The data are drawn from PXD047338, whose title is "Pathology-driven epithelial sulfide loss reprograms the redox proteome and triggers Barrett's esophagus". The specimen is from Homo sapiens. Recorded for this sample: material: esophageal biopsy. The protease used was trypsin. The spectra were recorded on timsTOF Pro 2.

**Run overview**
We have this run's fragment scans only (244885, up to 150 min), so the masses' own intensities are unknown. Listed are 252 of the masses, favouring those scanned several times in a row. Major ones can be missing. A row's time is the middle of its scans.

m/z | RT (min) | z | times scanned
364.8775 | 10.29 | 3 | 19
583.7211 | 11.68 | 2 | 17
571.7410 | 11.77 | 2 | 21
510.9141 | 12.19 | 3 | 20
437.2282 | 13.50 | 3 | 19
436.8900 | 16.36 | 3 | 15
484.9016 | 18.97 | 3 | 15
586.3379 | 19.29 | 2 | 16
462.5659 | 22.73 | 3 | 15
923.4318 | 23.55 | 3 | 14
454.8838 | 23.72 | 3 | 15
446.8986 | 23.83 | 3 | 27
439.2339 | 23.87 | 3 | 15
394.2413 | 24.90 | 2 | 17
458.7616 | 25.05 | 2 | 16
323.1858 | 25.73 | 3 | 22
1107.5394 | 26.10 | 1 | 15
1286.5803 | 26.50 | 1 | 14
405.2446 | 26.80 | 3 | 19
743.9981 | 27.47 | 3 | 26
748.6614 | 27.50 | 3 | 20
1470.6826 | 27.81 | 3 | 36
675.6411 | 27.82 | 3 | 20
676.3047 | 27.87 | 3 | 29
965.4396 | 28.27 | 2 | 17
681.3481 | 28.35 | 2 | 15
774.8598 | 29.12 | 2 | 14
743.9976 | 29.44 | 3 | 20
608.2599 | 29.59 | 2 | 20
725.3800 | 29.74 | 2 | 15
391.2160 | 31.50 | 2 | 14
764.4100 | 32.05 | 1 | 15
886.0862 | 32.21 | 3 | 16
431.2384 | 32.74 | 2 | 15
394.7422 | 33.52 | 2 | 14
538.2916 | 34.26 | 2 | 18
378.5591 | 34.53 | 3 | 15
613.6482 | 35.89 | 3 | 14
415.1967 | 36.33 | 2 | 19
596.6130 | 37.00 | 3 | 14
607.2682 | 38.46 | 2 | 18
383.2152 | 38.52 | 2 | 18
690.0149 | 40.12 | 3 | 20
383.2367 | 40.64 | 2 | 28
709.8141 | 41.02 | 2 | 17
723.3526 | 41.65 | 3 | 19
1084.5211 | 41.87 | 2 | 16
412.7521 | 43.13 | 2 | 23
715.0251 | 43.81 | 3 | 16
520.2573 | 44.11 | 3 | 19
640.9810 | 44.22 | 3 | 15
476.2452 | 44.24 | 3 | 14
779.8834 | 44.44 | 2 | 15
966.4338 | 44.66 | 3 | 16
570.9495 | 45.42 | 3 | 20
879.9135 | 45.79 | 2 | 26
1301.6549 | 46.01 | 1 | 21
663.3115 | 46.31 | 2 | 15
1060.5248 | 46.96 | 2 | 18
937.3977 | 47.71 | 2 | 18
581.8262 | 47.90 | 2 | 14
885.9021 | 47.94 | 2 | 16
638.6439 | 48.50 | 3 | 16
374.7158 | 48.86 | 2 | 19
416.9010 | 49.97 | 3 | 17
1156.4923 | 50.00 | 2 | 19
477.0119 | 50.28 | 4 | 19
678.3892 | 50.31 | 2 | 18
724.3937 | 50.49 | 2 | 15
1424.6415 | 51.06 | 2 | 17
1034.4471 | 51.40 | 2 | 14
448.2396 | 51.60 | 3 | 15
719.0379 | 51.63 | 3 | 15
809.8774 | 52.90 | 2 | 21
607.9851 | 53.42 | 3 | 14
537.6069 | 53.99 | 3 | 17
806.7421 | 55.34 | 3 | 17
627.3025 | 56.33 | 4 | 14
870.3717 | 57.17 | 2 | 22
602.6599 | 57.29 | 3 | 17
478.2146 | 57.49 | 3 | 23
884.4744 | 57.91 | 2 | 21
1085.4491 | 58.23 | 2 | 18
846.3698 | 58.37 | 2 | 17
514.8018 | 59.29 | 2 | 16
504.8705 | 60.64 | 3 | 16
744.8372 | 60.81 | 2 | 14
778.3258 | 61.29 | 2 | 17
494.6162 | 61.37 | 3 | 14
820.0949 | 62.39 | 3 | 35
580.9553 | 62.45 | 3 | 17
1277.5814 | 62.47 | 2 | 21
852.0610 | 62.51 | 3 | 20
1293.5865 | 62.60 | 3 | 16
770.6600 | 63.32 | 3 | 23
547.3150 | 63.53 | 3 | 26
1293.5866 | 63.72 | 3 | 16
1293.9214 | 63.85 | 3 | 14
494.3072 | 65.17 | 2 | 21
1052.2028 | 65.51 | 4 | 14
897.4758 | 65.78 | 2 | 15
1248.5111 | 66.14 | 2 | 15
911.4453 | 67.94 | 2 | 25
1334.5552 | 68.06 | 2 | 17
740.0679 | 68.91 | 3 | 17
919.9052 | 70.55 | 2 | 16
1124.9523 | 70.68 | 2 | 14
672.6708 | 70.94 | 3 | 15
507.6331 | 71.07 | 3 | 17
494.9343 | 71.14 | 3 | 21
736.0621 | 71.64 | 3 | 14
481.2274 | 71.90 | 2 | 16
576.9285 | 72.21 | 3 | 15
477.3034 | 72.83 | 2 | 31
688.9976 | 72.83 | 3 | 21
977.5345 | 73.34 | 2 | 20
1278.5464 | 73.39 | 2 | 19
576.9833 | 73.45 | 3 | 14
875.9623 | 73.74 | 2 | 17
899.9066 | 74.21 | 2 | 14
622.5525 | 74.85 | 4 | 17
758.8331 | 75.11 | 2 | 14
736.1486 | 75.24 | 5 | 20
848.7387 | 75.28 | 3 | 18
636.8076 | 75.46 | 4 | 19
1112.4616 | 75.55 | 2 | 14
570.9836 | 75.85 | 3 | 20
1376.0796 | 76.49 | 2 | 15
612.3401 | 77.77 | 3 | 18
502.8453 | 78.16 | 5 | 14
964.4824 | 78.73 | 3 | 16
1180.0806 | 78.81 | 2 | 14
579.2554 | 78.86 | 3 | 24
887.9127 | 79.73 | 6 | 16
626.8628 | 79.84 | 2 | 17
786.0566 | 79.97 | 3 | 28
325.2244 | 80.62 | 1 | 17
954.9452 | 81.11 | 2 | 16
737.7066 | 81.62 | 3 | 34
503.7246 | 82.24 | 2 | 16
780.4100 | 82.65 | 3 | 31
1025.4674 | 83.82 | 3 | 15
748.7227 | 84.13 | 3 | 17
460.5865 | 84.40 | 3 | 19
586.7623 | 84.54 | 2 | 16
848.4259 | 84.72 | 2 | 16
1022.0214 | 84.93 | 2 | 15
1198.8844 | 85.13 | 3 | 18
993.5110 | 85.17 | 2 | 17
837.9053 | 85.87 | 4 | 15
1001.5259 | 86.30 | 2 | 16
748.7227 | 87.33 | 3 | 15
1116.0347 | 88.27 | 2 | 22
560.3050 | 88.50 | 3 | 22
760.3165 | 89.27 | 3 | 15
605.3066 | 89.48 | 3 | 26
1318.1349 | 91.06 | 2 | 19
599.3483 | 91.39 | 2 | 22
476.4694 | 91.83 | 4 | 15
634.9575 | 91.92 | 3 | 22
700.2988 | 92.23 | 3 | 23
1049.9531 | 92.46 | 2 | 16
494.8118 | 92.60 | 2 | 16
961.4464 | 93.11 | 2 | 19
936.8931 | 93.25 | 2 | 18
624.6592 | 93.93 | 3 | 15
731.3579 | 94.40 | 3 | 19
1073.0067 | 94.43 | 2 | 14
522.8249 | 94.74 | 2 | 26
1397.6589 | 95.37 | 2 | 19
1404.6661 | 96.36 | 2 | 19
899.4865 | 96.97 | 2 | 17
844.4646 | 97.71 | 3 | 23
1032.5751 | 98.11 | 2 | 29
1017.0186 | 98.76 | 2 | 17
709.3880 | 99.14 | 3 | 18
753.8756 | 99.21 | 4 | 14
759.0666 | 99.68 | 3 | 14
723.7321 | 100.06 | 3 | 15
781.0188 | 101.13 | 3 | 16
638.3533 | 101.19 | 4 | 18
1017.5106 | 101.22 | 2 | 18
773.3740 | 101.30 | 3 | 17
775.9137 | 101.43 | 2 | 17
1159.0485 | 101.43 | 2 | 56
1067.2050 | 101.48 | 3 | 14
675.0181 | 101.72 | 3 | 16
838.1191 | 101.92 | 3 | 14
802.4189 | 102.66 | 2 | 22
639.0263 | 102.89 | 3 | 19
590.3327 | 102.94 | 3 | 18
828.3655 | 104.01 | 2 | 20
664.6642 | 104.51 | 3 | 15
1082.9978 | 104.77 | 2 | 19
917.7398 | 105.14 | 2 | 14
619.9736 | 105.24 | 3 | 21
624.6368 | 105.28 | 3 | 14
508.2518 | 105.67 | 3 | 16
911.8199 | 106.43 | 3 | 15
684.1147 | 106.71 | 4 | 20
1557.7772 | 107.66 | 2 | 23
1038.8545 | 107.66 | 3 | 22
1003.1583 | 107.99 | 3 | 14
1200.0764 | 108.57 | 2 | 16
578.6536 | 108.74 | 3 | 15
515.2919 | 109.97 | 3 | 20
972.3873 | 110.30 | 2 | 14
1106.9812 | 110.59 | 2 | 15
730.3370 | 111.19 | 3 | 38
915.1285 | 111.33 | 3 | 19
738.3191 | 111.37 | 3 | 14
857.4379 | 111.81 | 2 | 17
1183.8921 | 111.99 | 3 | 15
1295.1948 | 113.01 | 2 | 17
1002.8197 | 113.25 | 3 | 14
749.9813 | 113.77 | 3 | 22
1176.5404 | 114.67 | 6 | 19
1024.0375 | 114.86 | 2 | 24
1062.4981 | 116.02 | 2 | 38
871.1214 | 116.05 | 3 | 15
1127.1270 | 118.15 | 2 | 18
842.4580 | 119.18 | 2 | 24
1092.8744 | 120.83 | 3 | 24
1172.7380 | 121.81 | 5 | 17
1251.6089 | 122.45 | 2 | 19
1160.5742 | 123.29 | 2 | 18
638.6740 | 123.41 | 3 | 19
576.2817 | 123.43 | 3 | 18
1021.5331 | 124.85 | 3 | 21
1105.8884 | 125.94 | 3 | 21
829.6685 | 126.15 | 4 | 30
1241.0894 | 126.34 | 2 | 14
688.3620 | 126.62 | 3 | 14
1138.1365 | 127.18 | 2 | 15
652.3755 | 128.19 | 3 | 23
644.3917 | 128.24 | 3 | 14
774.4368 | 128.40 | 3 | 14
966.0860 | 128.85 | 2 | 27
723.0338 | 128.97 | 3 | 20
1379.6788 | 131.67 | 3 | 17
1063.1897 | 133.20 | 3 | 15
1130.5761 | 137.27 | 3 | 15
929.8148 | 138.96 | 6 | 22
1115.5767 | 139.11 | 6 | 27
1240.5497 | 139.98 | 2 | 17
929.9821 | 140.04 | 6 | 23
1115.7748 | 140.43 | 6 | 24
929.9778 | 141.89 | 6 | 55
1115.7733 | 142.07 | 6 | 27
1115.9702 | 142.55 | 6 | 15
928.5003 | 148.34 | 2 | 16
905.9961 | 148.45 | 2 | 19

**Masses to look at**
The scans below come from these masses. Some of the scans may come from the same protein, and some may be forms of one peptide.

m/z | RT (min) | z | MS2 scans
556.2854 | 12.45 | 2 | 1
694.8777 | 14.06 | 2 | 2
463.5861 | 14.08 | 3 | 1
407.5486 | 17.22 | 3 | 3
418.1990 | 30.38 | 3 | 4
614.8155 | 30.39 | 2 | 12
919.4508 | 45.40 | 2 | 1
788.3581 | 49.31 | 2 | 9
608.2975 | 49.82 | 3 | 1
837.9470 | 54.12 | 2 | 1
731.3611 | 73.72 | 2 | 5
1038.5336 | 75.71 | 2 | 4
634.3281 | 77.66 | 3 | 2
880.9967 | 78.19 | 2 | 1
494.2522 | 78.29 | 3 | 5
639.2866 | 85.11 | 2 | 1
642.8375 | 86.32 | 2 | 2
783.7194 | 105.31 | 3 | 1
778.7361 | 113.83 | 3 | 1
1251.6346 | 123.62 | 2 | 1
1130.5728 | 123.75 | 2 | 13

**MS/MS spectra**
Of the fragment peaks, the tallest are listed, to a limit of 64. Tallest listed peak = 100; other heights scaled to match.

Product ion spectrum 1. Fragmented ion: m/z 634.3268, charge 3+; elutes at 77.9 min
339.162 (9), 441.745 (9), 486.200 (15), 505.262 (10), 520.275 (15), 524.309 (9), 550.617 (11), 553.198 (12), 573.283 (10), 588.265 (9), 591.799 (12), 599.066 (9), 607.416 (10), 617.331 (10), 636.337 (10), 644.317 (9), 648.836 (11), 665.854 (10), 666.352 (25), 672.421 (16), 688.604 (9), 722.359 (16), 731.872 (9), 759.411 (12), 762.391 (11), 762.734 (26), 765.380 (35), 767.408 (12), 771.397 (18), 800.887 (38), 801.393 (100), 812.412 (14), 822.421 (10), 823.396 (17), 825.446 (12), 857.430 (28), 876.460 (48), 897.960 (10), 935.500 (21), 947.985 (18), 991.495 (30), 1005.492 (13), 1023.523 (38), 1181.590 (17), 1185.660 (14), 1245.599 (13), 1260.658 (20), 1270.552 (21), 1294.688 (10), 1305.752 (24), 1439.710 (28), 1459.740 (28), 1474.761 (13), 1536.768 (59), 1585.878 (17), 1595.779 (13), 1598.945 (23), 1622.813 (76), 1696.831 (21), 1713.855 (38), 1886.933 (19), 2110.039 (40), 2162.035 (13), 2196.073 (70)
What each peak is: -
Candidate: no peptide assigned

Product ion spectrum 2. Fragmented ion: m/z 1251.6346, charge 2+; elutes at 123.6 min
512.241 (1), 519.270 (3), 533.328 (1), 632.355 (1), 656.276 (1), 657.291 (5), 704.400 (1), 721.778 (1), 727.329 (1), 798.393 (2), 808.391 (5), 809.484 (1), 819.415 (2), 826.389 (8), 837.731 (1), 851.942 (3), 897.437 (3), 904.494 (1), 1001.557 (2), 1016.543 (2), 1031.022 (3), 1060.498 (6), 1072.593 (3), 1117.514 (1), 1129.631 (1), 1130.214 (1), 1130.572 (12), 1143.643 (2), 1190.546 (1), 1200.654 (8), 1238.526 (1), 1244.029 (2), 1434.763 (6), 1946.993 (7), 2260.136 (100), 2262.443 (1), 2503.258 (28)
What each peak is: {"y5": 519.270, "y6": 632.355, "y10": 1001.557, "y11": 1072.593, "y12": 1143.643, "y13": 1200.654, "y15": 1434.763, "y23": 2260.136, "y23^2": 1130.572}
Candidate: NKSINPDEAVAYGAAVQAAILSGDK
Est. probability: 90%
Also possible: none
From: Heat shock cognate 71 kDa protein (HSPA8, P11142)

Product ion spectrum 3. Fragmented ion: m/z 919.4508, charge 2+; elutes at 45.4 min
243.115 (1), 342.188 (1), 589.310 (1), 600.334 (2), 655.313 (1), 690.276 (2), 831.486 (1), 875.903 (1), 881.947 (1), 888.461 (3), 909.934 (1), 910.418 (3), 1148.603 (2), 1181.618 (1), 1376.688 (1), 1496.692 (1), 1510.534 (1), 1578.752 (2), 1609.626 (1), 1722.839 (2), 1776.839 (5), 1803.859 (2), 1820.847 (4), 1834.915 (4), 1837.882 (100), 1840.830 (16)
What each peak is: {"y10": 1148.603, "y13": 1496.692, "b6": 690.276, "y14-NH3": 1578.752, "p": 1837.882}
Candidate: NQVAM[Dioxidation]NPTNTVFDAKR
Est. probability: 30%
Also possible: none
From: Heat shock cognate 71 kDa protein (HSPA8, P11142), if the peptide is right

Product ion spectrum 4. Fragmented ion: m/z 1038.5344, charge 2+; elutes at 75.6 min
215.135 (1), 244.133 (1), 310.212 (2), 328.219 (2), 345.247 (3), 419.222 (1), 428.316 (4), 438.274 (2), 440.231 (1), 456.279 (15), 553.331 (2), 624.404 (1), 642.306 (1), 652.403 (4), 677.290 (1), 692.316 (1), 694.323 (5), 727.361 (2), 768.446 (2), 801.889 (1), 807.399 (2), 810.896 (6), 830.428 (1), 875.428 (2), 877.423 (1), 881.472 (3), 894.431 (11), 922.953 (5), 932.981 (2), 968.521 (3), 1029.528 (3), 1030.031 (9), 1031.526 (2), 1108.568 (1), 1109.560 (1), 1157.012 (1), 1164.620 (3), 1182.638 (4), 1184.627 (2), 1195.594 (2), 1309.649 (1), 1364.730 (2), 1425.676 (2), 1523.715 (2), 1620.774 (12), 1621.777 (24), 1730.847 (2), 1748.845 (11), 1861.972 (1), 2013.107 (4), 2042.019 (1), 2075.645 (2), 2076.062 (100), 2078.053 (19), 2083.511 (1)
What each peak is: {"y4": 419.222, "y6": 694.323, "y7": 807.399, "y8": 894.431, "y10": 1108.568, "y11": 1195.594, "y12": 1309.649, "y14": 1523.715, "y15": 1620.774, "y15^2": 810.896, "y16": 1748.845, "b2": 215.135, "b3": 328.219, "b4": 456.279, "b5": 553.331, "b6": 652.403, "b8": 881.472, "b9": 968.521, "b11": 1182.638, "y2-NH3": 244.133, "y6-NH3": 677.290, "y8-CH4SO": 830.428, "y8-NH3": 877.423, "y15-H2O^2": 801.889, "y16-H2O": 1730.847, "y17-NH3^2": 922.953, "b3-H2O": 310.212, "b4-H2O": 438.274, "b11-H2O": 1164.620, "b13-H2O": 1364.730, "a6": 624.404, "p-H2O^2": 1029.528, "p-NH3^2": 1030.031, "p": 2076.062}
Candidate: LTLQPVDNSTISLQM[Oxidation]GTNK
Est. probability: 99%
Also possible: none
From: Calponin-3 (CNN3, Q15417)

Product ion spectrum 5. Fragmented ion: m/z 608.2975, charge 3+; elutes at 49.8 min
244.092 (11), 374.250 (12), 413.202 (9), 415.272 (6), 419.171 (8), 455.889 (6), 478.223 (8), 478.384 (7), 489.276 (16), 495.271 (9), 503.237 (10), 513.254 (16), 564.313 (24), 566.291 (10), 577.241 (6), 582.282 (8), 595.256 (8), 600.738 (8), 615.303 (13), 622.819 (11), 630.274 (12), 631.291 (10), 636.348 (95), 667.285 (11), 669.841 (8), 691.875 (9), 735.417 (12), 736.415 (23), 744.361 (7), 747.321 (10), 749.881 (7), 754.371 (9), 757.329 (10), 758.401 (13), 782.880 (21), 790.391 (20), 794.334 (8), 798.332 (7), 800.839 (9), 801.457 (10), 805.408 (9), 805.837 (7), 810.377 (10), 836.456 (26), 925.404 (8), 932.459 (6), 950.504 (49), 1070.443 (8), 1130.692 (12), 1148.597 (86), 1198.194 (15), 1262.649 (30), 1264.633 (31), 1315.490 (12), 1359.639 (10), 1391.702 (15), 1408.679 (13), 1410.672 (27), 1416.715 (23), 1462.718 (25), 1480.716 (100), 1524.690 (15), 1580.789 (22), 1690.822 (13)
What each peak is: {"y3": 374.250, "y4": 489.276, "y5": 636.348, "y6": 735.417, "y7": 836.456, "y8": 950.504, "y10": 1148.597, "y11": 1262.649, "y13": 1480.716, "y14^2": 790.391, "b2": 244.092, "y10-NH3^2": 566.291, "y11-H2O^2": 622.819, "y13-CH4SO": 1416.715, "y13-H2O": 1462.718, "y14-CH4SO^2": 758.401, "y15-NH3": 1690.822, "b10-H2O": 1070.443}
Candidate: N[Deamidated]QVAM[Oxidation]NPTNTVFDAKR
Est. probability: 60%
Also possible: NQ[Deamidated]VAM[Oxidation]NPTNTVFDAKR [35%]
The site of the modification is ambiguous.
From: Heat shock cognate 71 kDa protein (HSPA8, P11142)

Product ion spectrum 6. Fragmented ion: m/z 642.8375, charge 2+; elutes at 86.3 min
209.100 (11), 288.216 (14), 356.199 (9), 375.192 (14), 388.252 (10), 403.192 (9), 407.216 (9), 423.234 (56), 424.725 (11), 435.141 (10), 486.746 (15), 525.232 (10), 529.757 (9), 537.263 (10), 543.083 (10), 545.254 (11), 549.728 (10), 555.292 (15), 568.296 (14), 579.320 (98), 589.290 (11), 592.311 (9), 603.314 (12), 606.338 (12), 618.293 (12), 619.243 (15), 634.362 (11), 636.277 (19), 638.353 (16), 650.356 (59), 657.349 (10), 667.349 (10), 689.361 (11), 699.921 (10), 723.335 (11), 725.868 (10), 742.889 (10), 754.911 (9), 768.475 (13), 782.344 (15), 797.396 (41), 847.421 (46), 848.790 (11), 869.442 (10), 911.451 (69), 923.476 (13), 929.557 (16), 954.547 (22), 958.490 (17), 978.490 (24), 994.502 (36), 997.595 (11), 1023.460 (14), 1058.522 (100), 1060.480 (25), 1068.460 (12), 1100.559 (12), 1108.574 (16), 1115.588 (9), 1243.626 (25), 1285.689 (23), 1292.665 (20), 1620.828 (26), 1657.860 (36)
What each peak is: {"y3": 423.234, "y5": 579.320, "y6": 650.356, "y7": 797.396, "y8": 911.451, "y9": 1058.522, "y9^2": 529.757, "y9-CH4SO": 994.502, "b5-NH3": 618.293}
Candidate: LLFNM[Oxidation]AGVTFR
Est. probability: 99%
Also possible: none
From: Deoxycytidylate deaminase (DCTD, P32321)

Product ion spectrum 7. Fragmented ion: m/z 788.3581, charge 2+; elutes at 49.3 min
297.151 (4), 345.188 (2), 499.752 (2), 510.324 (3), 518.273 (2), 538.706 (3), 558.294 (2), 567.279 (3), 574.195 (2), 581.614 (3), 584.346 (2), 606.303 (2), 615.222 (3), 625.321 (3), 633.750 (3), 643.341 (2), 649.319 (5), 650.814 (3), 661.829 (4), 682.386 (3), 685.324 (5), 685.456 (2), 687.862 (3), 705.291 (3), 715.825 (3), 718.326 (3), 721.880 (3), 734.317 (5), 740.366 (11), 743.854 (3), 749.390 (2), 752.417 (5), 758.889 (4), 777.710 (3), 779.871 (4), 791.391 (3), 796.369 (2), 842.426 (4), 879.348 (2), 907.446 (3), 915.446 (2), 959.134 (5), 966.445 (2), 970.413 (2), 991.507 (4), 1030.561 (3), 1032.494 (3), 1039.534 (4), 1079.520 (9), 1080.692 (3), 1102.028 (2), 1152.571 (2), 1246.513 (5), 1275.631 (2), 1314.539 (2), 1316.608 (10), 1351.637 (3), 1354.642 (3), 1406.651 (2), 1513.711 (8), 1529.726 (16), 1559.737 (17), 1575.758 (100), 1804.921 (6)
What each peak is: -
Candidate: unknown

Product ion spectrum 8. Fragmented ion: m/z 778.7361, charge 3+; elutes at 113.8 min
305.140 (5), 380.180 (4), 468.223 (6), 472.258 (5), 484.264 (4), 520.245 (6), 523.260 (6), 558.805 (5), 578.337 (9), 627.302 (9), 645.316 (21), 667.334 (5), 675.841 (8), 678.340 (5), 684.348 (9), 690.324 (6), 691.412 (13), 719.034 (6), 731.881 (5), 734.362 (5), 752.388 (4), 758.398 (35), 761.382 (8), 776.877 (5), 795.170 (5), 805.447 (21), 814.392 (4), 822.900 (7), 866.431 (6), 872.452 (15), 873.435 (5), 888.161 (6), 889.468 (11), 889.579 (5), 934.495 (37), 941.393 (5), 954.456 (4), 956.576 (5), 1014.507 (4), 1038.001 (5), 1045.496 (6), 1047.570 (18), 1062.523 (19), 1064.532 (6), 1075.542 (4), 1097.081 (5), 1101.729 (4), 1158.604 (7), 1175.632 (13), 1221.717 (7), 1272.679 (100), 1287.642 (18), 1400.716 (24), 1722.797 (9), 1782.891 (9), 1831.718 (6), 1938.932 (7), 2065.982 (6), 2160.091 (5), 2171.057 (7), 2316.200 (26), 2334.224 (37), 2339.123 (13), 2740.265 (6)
What each peak is: {"y5": 578.337, "y6": 691.412, "y7": 805.447, "y8": 934.495, "y9": 1047.570, "y10": 1175.632, "y11": 1272.679, "y12^2": 731.881, "b6": 645.316, "b7": 758.398, "b8": 872.452, "b9": 1062.523, "b11": 1287.642, "b12": 1400.716, "b18^2": 1038.001, "y10-NH3": 1158.604, "b6-H2O": 627.302, "b9-NH3": 1045.496, "b9-NH3^2": 523.260, "b19-NH3": 2171.057}
Candidate: KVNESSLNW[Trp->Kynurenin]PQLENIGNFIK
Est. probability: 90%
Also possible: none
From: Calponin-3 (CNN3, Q15417)

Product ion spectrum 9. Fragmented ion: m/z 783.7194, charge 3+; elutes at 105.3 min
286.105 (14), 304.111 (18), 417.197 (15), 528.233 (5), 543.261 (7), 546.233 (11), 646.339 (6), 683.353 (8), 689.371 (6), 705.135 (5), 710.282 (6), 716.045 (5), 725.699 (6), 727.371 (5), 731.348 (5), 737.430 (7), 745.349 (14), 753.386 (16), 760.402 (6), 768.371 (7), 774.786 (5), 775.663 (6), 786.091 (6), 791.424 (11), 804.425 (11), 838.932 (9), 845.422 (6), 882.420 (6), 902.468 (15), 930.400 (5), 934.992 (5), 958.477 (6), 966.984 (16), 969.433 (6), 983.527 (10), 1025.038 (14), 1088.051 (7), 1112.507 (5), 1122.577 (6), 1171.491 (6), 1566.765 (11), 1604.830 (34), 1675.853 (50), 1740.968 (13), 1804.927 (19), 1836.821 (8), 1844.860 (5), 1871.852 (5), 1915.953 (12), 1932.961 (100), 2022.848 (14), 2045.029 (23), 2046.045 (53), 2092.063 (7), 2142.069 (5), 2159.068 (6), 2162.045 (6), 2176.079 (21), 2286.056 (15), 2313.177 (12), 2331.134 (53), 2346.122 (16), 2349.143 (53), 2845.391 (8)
What each peak is: {"y7": 791.424, "y13^2": 753.386, "y14": 1604.830, "y15": 1675.853, "y16^2": 902.468, "y17": 1932.961, "y17^2": 966.984, "y18": 2046.045, "y19^2": 1088.051, "y19^3": 725.699, "b3": 304.111, "b4": 417.197, "b5": 546.233, "b7": 745.349, "y17-NH3": 1915.953, "y17-NH3^2": 958.477, "y20-H2O^2": 1122.577, "b3-H2O": 286.105, "b5-H2O": 528.233, "p": 2349.143}
Candidate: SSEIEQAVQSLDRN[Deamidated]GVDLLM[Oxidation]K
Est. probability: 75%
Also possible: SSEIEQAVQ[Deamidated]SLDRNGVDLLM[Oxidation]K [5%]
The site of the modification is ambiguous.
From: Actin-related protein 2/3 complex subunit 5-like protein (ARPC5L, Q9BPX5)

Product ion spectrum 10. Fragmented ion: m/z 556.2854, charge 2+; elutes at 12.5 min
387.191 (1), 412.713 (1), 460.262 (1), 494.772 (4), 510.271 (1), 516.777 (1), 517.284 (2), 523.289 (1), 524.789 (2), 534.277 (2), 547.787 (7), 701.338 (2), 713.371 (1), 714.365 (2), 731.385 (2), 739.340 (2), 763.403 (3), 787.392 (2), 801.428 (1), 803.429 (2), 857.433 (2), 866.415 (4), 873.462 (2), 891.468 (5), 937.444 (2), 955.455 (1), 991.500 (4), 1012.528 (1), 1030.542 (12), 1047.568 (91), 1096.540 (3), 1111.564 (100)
What each peak is: {"y8": 955.455, "b7": 866.415, "b8": 937.444, "y4-NH3": 387.191, "y8-CH4SO": 891.468, "b6-CH4SO": 731.385, "b8-CH4SO": 873.462, "p": 1111.564}
Candidate: RQM[Oxidation]IYSAAR
Est. probability: 90%
Also possible: none
From: Protein PRRC1 (PRRC1, Q96M27)

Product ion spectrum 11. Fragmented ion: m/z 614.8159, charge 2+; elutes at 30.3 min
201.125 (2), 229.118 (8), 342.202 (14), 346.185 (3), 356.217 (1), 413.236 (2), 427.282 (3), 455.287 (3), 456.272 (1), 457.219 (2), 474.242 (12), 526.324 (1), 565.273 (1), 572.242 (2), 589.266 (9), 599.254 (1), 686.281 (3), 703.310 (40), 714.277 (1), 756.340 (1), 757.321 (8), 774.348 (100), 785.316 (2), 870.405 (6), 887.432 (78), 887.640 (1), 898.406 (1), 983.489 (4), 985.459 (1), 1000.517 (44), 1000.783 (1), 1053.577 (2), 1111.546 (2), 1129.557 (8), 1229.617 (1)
What each peak is: {"y3": 346.185, "y4": 474.242, "y5": 589.266, "y6": 703.310, "y7": 774.348, "y8": 887.432, "y9": 1000.517, "y10": 1129.557, "b2": 229.118, "b3": 342.202, "b4": 455.287, "b5": 526.324, "y4-NH3": 457.219, "y5-NH3": 572.242, "y6-NH3": 686.281, "y7-H2O": 756.340, "y7-NH3": 757.321, "y8-NH3": 870.405, "y9-NH3": 983.489, "y10-H2O": 1111.546, "a2": 201.125, "internal-EII": 356.217}
Candidate: VEIIANDQGNR
Est. probability: 75%
Also possible: VEILANDQGNR [25%]
Mass alone cannot separate the I and L versions.
From: Heat shock cognate 71 kDa protein (HSPA8, P11142) (or a close relative)

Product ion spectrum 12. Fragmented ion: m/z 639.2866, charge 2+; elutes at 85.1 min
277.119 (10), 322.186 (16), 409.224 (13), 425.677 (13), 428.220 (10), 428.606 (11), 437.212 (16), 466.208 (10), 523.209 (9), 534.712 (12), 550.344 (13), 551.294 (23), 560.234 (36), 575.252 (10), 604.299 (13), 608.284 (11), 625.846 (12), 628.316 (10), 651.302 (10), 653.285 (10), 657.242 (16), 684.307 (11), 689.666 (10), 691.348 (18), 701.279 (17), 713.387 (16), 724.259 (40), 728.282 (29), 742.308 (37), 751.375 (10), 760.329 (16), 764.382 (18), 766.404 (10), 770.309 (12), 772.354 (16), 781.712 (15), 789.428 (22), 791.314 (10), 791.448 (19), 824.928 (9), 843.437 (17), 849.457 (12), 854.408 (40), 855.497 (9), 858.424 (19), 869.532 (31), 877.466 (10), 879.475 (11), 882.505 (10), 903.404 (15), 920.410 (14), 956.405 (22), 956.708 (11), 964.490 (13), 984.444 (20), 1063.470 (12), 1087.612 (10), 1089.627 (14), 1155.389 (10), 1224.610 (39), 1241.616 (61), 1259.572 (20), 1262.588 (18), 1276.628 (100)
What each peak is: -
Candidate: unknown

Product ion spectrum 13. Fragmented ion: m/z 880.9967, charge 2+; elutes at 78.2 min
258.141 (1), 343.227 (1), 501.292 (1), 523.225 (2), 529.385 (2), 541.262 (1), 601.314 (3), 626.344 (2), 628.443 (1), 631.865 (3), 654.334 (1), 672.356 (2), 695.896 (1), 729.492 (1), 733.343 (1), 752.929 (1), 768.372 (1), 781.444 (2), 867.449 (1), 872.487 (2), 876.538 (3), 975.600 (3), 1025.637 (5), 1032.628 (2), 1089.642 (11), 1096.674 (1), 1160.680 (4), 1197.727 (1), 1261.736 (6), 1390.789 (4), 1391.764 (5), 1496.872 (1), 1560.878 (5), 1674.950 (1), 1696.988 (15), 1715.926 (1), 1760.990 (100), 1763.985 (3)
What each peak is: {"y4": 529.385, "y5": 628.443, "y6": 729.492, "y7": 876.538, "y8": 975.600, "y9": 1032.628, "y10": 1089.642, "y11": 1160.680, "y12": 1261.736, "y13": 1390.789, "y13^2": 695.896, "y15": 1560.878, "b3": 258.141, "b6": 601.314, "b7": 672.356, "y12-CH4SO": 1197.727, "y15-CH4SO": 1496.872, "b7-H2O": 654.334, "b10-H2O": 867.449, "p-NH3^2": 872.487, "p": 1760.990}
Candidate: SLGIETAGGVM[Oxidation]TVLIKR
Est. probability: 99%
Also possible: none
From: Heat shock cognate 71 kDa protein (HSPA8, P11142)

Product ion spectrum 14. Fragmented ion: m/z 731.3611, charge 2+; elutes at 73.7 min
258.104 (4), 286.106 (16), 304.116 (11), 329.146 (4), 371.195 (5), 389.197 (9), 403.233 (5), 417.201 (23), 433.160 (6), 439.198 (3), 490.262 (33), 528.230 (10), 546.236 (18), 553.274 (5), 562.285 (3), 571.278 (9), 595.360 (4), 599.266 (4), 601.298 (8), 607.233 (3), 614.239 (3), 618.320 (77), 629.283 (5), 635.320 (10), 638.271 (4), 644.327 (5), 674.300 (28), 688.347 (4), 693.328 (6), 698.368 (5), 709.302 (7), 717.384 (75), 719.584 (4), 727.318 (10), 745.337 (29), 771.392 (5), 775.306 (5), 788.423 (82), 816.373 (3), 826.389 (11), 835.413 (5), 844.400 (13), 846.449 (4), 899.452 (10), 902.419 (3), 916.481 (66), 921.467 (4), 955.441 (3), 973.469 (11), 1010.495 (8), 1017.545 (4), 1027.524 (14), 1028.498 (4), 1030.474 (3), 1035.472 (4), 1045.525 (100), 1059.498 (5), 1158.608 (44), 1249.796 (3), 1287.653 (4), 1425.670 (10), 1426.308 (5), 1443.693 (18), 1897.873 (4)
What each peak is: {"y3": 403.233, "y4": 490.262, "y5": 618.320, "y6": 717.384, "y7": 788.423, "y8": 916.481, "y9": 1045.525, "y10": 1158.608, "y11": 1287.653, "y11^2": 644.327, "b3": 304.116, "b4": 417.201, "b5": 546.236, "b6": 674.300, "b7": 745.337, "b8": 844.400, "b10": 1059.498, "y5-NH3": 601.298, "y7-NH3": 771.392, "y8-NH3": 899.452, "y9-H2O": 1027.524, "y9-NH3": 1028.498, "y11-H2O^2": 635.320, "b3-H2O": 286.106, "b5-H2O": 528.230, "b7-H2O": 727.318, "b8-H2O": 826.389, "b9-NH3": 955.441, "internal-EQA": 329.146, "internal-IEQ": 371.195}
Candidate: SSEIEQAVQSLDR
Est. probability: 99%
Also possible: none
From: Actin-related protein 2/3 complex subunit 5-like protein (ARPC5L, Q9BPX5)

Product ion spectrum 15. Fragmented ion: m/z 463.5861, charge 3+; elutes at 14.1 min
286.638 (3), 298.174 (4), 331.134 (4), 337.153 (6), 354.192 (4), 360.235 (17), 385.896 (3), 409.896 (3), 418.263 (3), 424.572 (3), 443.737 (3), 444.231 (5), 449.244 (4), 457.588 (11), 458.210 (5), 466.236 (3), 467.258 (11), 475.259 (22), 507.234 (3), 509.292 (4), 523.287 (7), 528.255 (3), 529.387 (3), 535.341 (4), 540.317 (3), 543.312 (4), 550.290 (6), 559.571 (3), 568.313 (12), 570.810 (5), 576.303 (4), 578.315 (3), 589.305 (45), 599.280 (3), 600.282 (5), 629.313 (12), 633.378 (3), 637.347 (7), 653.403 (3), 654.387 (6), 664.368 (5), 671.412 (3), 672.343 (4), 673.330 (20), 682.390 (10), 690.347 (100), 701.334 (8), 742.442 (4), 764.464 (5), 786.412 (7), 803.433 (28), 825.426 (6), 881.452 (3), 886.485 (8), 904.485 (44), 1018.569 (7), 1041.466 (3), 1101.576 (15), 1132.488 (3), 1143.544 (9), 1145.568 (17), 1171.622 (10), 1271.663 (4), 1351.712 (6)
What each peak is: {"y3": 360.235, "y4": 475.259, "y5": 589.305, "y6": 690.347, "y7": 803.433, "y8": 904.485, "y9^2": 509.292, "y5-NH3^2": 286.638, "y6-H2O": 672.343, "y6-NH3": 673.330, "y7-NH3": 786.412, "y8-H2O": 886.485, "y8-H2O^2": 443.737, "y8-NH3^2": 444.231, "b4-H2O": 467.258, "b5-H2O": 568.313, "b6-NH3": 682.390, "b8-NH3^2": 449.244, "p-H2O^3": 457.588}
Candidate: ENKITITNDKGR
Est. probability: 99%
Also possible: none
From: Heat shock cognate 71 kDa protein (HSPA8, P11142) (or a close relative)

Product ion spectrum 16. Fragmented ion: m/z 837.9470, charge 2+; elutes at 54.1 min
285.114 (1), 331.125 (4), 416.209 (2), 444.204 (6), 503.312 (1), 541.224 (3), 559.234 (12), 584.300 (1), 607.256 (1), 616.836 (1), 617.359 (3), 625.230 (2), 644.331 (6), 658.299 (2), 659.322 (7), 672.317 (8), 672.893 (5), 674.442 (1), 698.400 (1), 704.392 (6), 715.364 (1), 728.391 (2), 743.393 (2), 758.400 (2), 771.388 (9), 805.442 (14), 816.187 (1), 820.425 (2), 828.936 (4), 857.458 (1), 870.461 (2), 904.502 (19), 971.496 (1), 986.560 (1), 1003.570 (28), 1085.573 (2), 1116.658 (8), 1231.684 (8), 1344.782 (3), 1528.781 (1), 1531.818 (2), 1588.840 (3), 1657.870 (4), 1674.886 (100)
What each peak is: {"y4": 503.312, "y5": 617.359, "y6": 704.392, "y7": 805.442, "y8": 904.502, "y9": 1003.570, "y10": 1116.658, "y11": 1231.684, "y12": 1344.782, "y12^2": 672.893, "b4": 331.125, "b5": 444.204, "b6": 559.234, "b7": 672.317, "b8": 771.388, "b9": 870.461, "b10": 971.496, "b14^2": 715.364, "b15": 1528.781, "y9-NH3": 986.560, "b6-H2O": 541.224, "a8": 743.393, "p-H2O^2": 828.936, "p": 1674.886}
Candidate: SGGELDIVVTSNKEVK
Est. probability: 99%
Also possible: none
From: Protein PRRC1 (PRRC1, Q96M27)

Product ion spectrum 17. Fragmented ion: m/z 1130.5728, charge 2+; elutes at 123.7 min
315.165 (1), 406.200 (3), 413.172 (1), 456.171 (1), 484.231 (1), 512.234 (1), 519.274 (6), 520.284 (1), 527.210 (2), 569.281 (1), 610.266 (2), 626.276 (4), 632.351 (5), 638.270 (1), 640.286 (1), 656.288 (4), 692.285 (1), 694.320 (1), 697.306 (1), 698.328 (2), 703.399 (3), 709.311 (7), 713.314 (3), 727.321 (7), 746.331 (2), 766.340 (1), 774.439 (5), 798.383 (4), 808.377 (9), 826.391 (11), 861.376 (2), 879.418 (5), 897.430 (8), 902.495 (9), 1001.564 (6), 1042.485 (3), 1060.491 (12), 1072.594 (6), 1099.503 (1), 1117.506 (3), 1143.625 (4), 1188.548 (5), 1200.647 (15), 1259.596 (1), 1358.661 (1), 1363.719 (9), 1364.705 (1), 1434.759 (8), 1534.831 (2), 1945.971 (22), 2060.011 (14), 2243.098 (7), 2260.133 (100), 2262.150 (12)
Against scan 2, this peptide measures about 242.12 Da lighter. Shared peaks include that scan's y5, y6, y10, y11, y12, y13 and y15.
What each peak is: {"y4": 406.200, "y5": 519.274, "y6": 632.351, "y7": 703.399, "y8": 774.439, "y9": 902.495, "y10": 1001.564, "y11": 1072.594, "y12": 1143.625, "y13": 1200.647, "y14": 1363.719, "y15": 1434.759, "y20": 1945.971, "y21": 2060.011, "b3": 315.165, "b6": 656.288, "b7": 727.321, "b8": 826.391, "b9": 897.430, "b10": 1060.491, "b11": 1117.506, "b12": 1188.548, "b13": 1259.596, "b14": 1358.661, "b6-H2O": 638.270, "b7-H2O": 709.311, "b8-H2O": 808.377, "b9-H2O": 879.418, "b10-H2O": 1042.485, "b11-H2O": 1099.503, "p": 2260.133, "internal-NPDE": 456.171, "internal-PDEAV": 512.234}
Candidate: SINPDEAVAYGAAVQAAILSGDK
Est. probability: 99%
Also possible: none
From: Heat shock cognate 71 kDa protein (HSPA8, P11142)

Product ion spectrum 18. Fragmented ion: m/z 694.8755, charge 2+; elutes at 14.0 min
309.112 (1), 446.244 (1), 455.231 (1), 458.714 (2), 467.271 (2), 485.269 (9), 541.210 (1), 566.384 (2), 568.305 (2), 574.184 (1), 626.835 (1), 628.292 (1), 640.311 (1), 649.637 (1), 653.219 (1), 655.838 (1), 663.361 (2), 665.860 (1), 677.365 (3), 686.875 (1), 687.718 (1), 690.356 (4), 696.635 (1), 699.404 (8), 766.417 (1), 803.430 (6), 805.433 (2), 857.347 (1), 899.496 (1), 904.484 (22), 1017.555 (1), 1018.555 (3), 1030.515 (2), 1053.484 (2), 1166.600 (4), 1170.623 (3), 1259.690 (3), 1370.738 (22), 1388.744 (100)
The same neutral mass as scan 15, in a different charge state and at about the same time. Shared peaks include scan 15's y6, y7 and y8.
What each peak is: {"y6": 690.356, "y7": 803.430, "y8": 904.484, "y9": 1017.555, "y11": 1259.690, "b4": 485.269, "b6": 699.404, "b5-H2O": 568.305, "p": 1388.744}
Candidate: ENKITITNDKGR
Est. probability: 90%
Also possible: none
From: Heat shock cognate 71 kDa protein (HSPA8, P11142) (or a close relative)

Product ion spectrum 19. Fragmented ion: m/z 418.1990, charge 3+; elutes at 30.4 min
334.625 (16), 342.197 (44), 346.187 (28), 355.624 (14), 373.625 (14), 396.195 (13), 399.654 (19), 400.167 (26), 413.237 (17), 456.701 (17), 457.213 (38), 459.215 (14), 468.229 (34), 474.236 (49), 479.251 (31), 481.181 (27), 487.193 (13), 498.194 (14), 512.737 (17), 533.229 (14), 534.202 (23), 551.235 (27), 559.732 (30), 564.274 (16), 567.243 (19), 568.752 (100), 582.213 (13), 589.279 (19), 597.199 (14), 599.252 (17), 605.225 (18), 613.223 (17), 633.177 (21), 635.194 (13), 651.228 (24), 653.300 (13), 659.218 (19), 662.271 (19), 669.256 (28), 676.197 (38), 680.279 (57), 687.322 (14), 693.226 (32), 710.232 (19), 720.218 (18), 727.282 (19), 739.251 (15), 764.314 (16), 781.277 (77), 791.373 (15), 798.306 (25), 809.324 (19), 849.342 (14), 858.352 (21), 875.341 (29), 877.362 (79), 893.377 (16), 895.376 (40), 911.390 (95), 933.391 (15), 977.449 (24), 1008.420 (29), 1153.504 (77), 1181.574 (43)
What each peak is: {"y3": 346.187, "y4": 474.236, "y5": 613.223, "y6": 727.282, "y7": 798.306, "y7^2": 399.654, "y8": 911.390, "y9^2": 512.737, "y10": 1153.504, "b3": 342.197, "y4-NH3": 457.213, "y6-NH3": 710.232, "y6-NH3^2": 355.624, "y7-NH3": 781.277, "y8-H2O": 893.377, "y10-NH3^2": 568.752}
Candidate: VEIIANDQGNR + an aluminium ion in place of three protons (+23.958 Da) (site open)
Est. probability: 70%
Also possible: VEILANDQGNR plus an aluminium ion in place of three protons (+23.958 Da), site not determined [15%]
Mass alone cannot separate the I and L versions.
From: Heat shock cognate 71 kDa protein (HSPA8, P11142) (or a close relative)

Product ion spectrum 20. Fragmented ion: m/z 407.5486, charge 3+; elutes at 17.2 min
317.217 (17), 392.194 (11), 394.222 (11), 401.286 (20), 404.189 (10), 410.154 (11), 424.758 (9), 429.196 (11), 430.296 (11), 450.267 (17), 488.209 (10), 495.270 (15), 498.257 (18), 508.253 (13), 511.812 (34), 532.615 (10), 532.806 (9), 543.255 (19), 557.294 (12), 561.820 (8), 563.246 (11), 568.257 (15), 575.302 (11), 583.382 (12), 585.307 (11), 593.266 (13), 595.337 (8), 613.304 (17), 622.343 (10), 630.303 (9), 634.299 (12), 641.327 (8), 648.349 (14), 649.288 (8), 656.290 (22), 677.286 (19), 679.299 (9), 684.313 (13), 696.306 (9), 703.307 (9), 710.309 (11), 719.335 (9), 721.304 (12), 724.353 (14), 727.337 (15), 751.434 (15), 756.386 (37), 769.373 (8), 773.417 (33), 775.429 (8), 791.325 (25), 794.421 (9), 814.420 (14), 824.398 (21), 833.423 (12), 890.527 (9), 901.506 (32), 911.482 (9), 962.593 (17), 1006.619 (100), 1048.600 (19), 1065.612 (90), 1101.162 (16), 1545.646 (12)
What each peak is: {"y3": 317.217, "y4": 430.296, "y7": 773.417, "y8": 901.506, "y10^2": 575.302, "b5": 563.246, "b6": 677.286, "b7": 791.325, "y7-NH3": 756.386, "b7-CH4SO": 727.337}
Candidate: AM[Oxidation]TKDNNLLGK
Est. probability: 99%
Also possible: none
From: Heat shock cognate 71 kDa protein (HSPA8, P11142) (or a close relative)

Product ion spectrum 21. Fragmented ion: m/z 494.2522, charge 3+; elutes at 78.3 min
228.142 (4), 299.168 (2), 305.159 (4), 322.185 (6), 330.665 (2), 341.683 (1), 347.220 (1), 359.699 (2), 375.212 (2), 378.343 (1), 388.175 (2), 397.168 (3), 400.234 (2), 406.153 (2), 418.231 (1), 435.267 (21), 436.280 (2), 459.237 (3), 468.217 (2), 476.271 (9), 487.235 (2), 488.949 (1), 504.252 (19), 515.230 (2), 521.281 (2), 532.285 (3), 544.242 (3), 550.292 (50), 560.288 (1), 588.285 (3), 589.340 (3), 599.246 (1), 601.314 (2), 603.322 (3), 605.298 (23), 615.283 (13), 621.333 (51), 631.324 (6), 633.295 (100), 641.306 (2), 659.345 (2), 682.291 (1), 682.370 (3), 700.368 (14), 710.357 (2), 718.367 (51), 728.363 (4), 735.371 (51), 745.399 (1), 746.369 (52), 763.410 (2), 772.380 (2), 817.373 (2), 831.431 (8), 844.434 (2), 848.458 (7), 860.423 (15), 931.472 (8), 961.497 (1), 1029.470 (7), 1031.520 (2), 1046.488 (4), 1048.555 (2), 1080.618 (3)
What each peak is: {"y2": 322.185, "y3": 435.267, "y4": 550.292, "y5": 621.333, "y6": 735.371, "y7": 848.458, "b2": 228.142, "b3": 375.212, "b4": 504.252, "b5": 633.295, "b6": 746.369, "b7": 860.423, "b8": 931.472, "b9": 1046.488, "y2-NH3": 305.159, "y4-H2O": 532.285, "y5-H2O": 603.322, "y7-NH3": 831.431, "b4-NH3": 487.235, "b5-H2O": 615.283, "b6-H2O": 728.363, "b9-NH3": 1029.470, "b9-NH3^2": 515.230, "a3": 347.220, "a5": 605.298, "internal-LNA": 299.168}
Candidate: ARFEELNADLFR
Est. probability: 99%
Also possible: none
From: Heat shock cognate 71 kDa protein (HSPA8, P11142) (or a close relative)

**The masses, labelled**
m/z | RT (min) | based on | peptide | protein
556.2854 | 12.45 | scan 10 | RQM[Oxidation]IYSAAR | PRRC1
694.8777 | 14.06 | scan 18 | ENKITITNDKGR | HSPA8 (or a close relative)
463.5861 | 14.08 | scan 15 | ENKITITNDKGR | HSPA8 (or a close relative)
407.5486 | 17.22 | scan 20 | AM[Oxidation]TKDNNLLGK | HSPA8 (or a close relative)
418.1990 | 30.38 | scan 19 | VEIIANDQGNR with an aluminium ion in place of three protons (+23.958 Da) (unlocalised) (I or L uncertain) | HSPA8 (or a close relative)
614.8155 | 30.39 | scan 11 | VEIIANDQGNR (I or L uncertain) | HSPA8 (or a close relative)
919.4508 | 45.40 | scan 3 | NQVAM[Dioxidation]NPTNTVFDAKR (only a guess) | HSPA8, if the peptide is right
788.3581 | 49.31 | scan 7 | unassigned | -
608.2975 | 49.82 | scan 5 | N[Deamidated]QVAM[Oxidation]NPTNTVFDAKR (site uncertain) | HSPA8
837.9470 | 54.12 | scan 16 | SGGELDIVVTSNKEVK | PRRC1
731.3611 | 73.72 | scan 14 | SSEIEQAVQSLDR | ARPC5L
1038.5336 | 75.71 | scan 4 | LTLQPVDNSTISLQM[Oxidation]GTNK | CNN3
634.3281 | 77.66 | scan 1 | unassigned | -
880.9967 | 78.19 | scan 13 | SLGIETAGGVM[Oxidation]TVLIKR | HSPA8
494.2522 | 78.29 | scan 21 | ARFEELNADLFR | HSPA8 (or a close relative)
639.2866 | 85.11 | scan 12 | unassigned | -
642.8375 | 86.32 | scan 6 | LLFNM[Oxidation]AGVTFR | DCTD
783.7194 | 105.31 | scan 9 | SSEIEQAVQSLDRN[Deamidated]GVDLLM[Oxidation]K (site uncertain) | ARPC5L
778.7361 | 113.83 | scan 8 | KVNESSLNW[Trp->Kynurenin]PQLENIGNFIK | CNN3
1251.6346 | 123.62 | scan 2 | NKSINPDEAVAYGAAVQAAILSGDK | HSPA8
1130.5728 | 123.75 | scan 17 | SINPDEAVAYGAAVQAAILSGDK | HSPA8

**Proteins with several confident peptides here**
- Scans 2, 5, 11, 13, 15, 17, 18, 19, 20 and 21: 8 peptides of Heat shock cognate 71 kDa protein (HSPA8, P11142). These scans cover residues 26-36, 57-72, 300-311, 360-384, 400-416, 448-458 and 498-509 of its 646 residues. 4 of the peptides could also come from a close relative. Scan 3 may belong here too.
- Scans 4 and 8: 2 peptides of Calponin-3 (CNN3, Q15417). These scans cover residues 72-91 and 233-251 of its 329 residues.
- Scans 9 and 14: 2 peptides of Actin-related protein 2/3 complex subunit 5-like protein (ARPC5L, Q9BPX5). These scans cover residues 90-110 of its 153 residues.
- Scans 10 and 16: 2 peptides of Protein PRRC1 (PRRC1, Q96M27). These scans cover residues 254-269 and 422-430 of its 445 residues.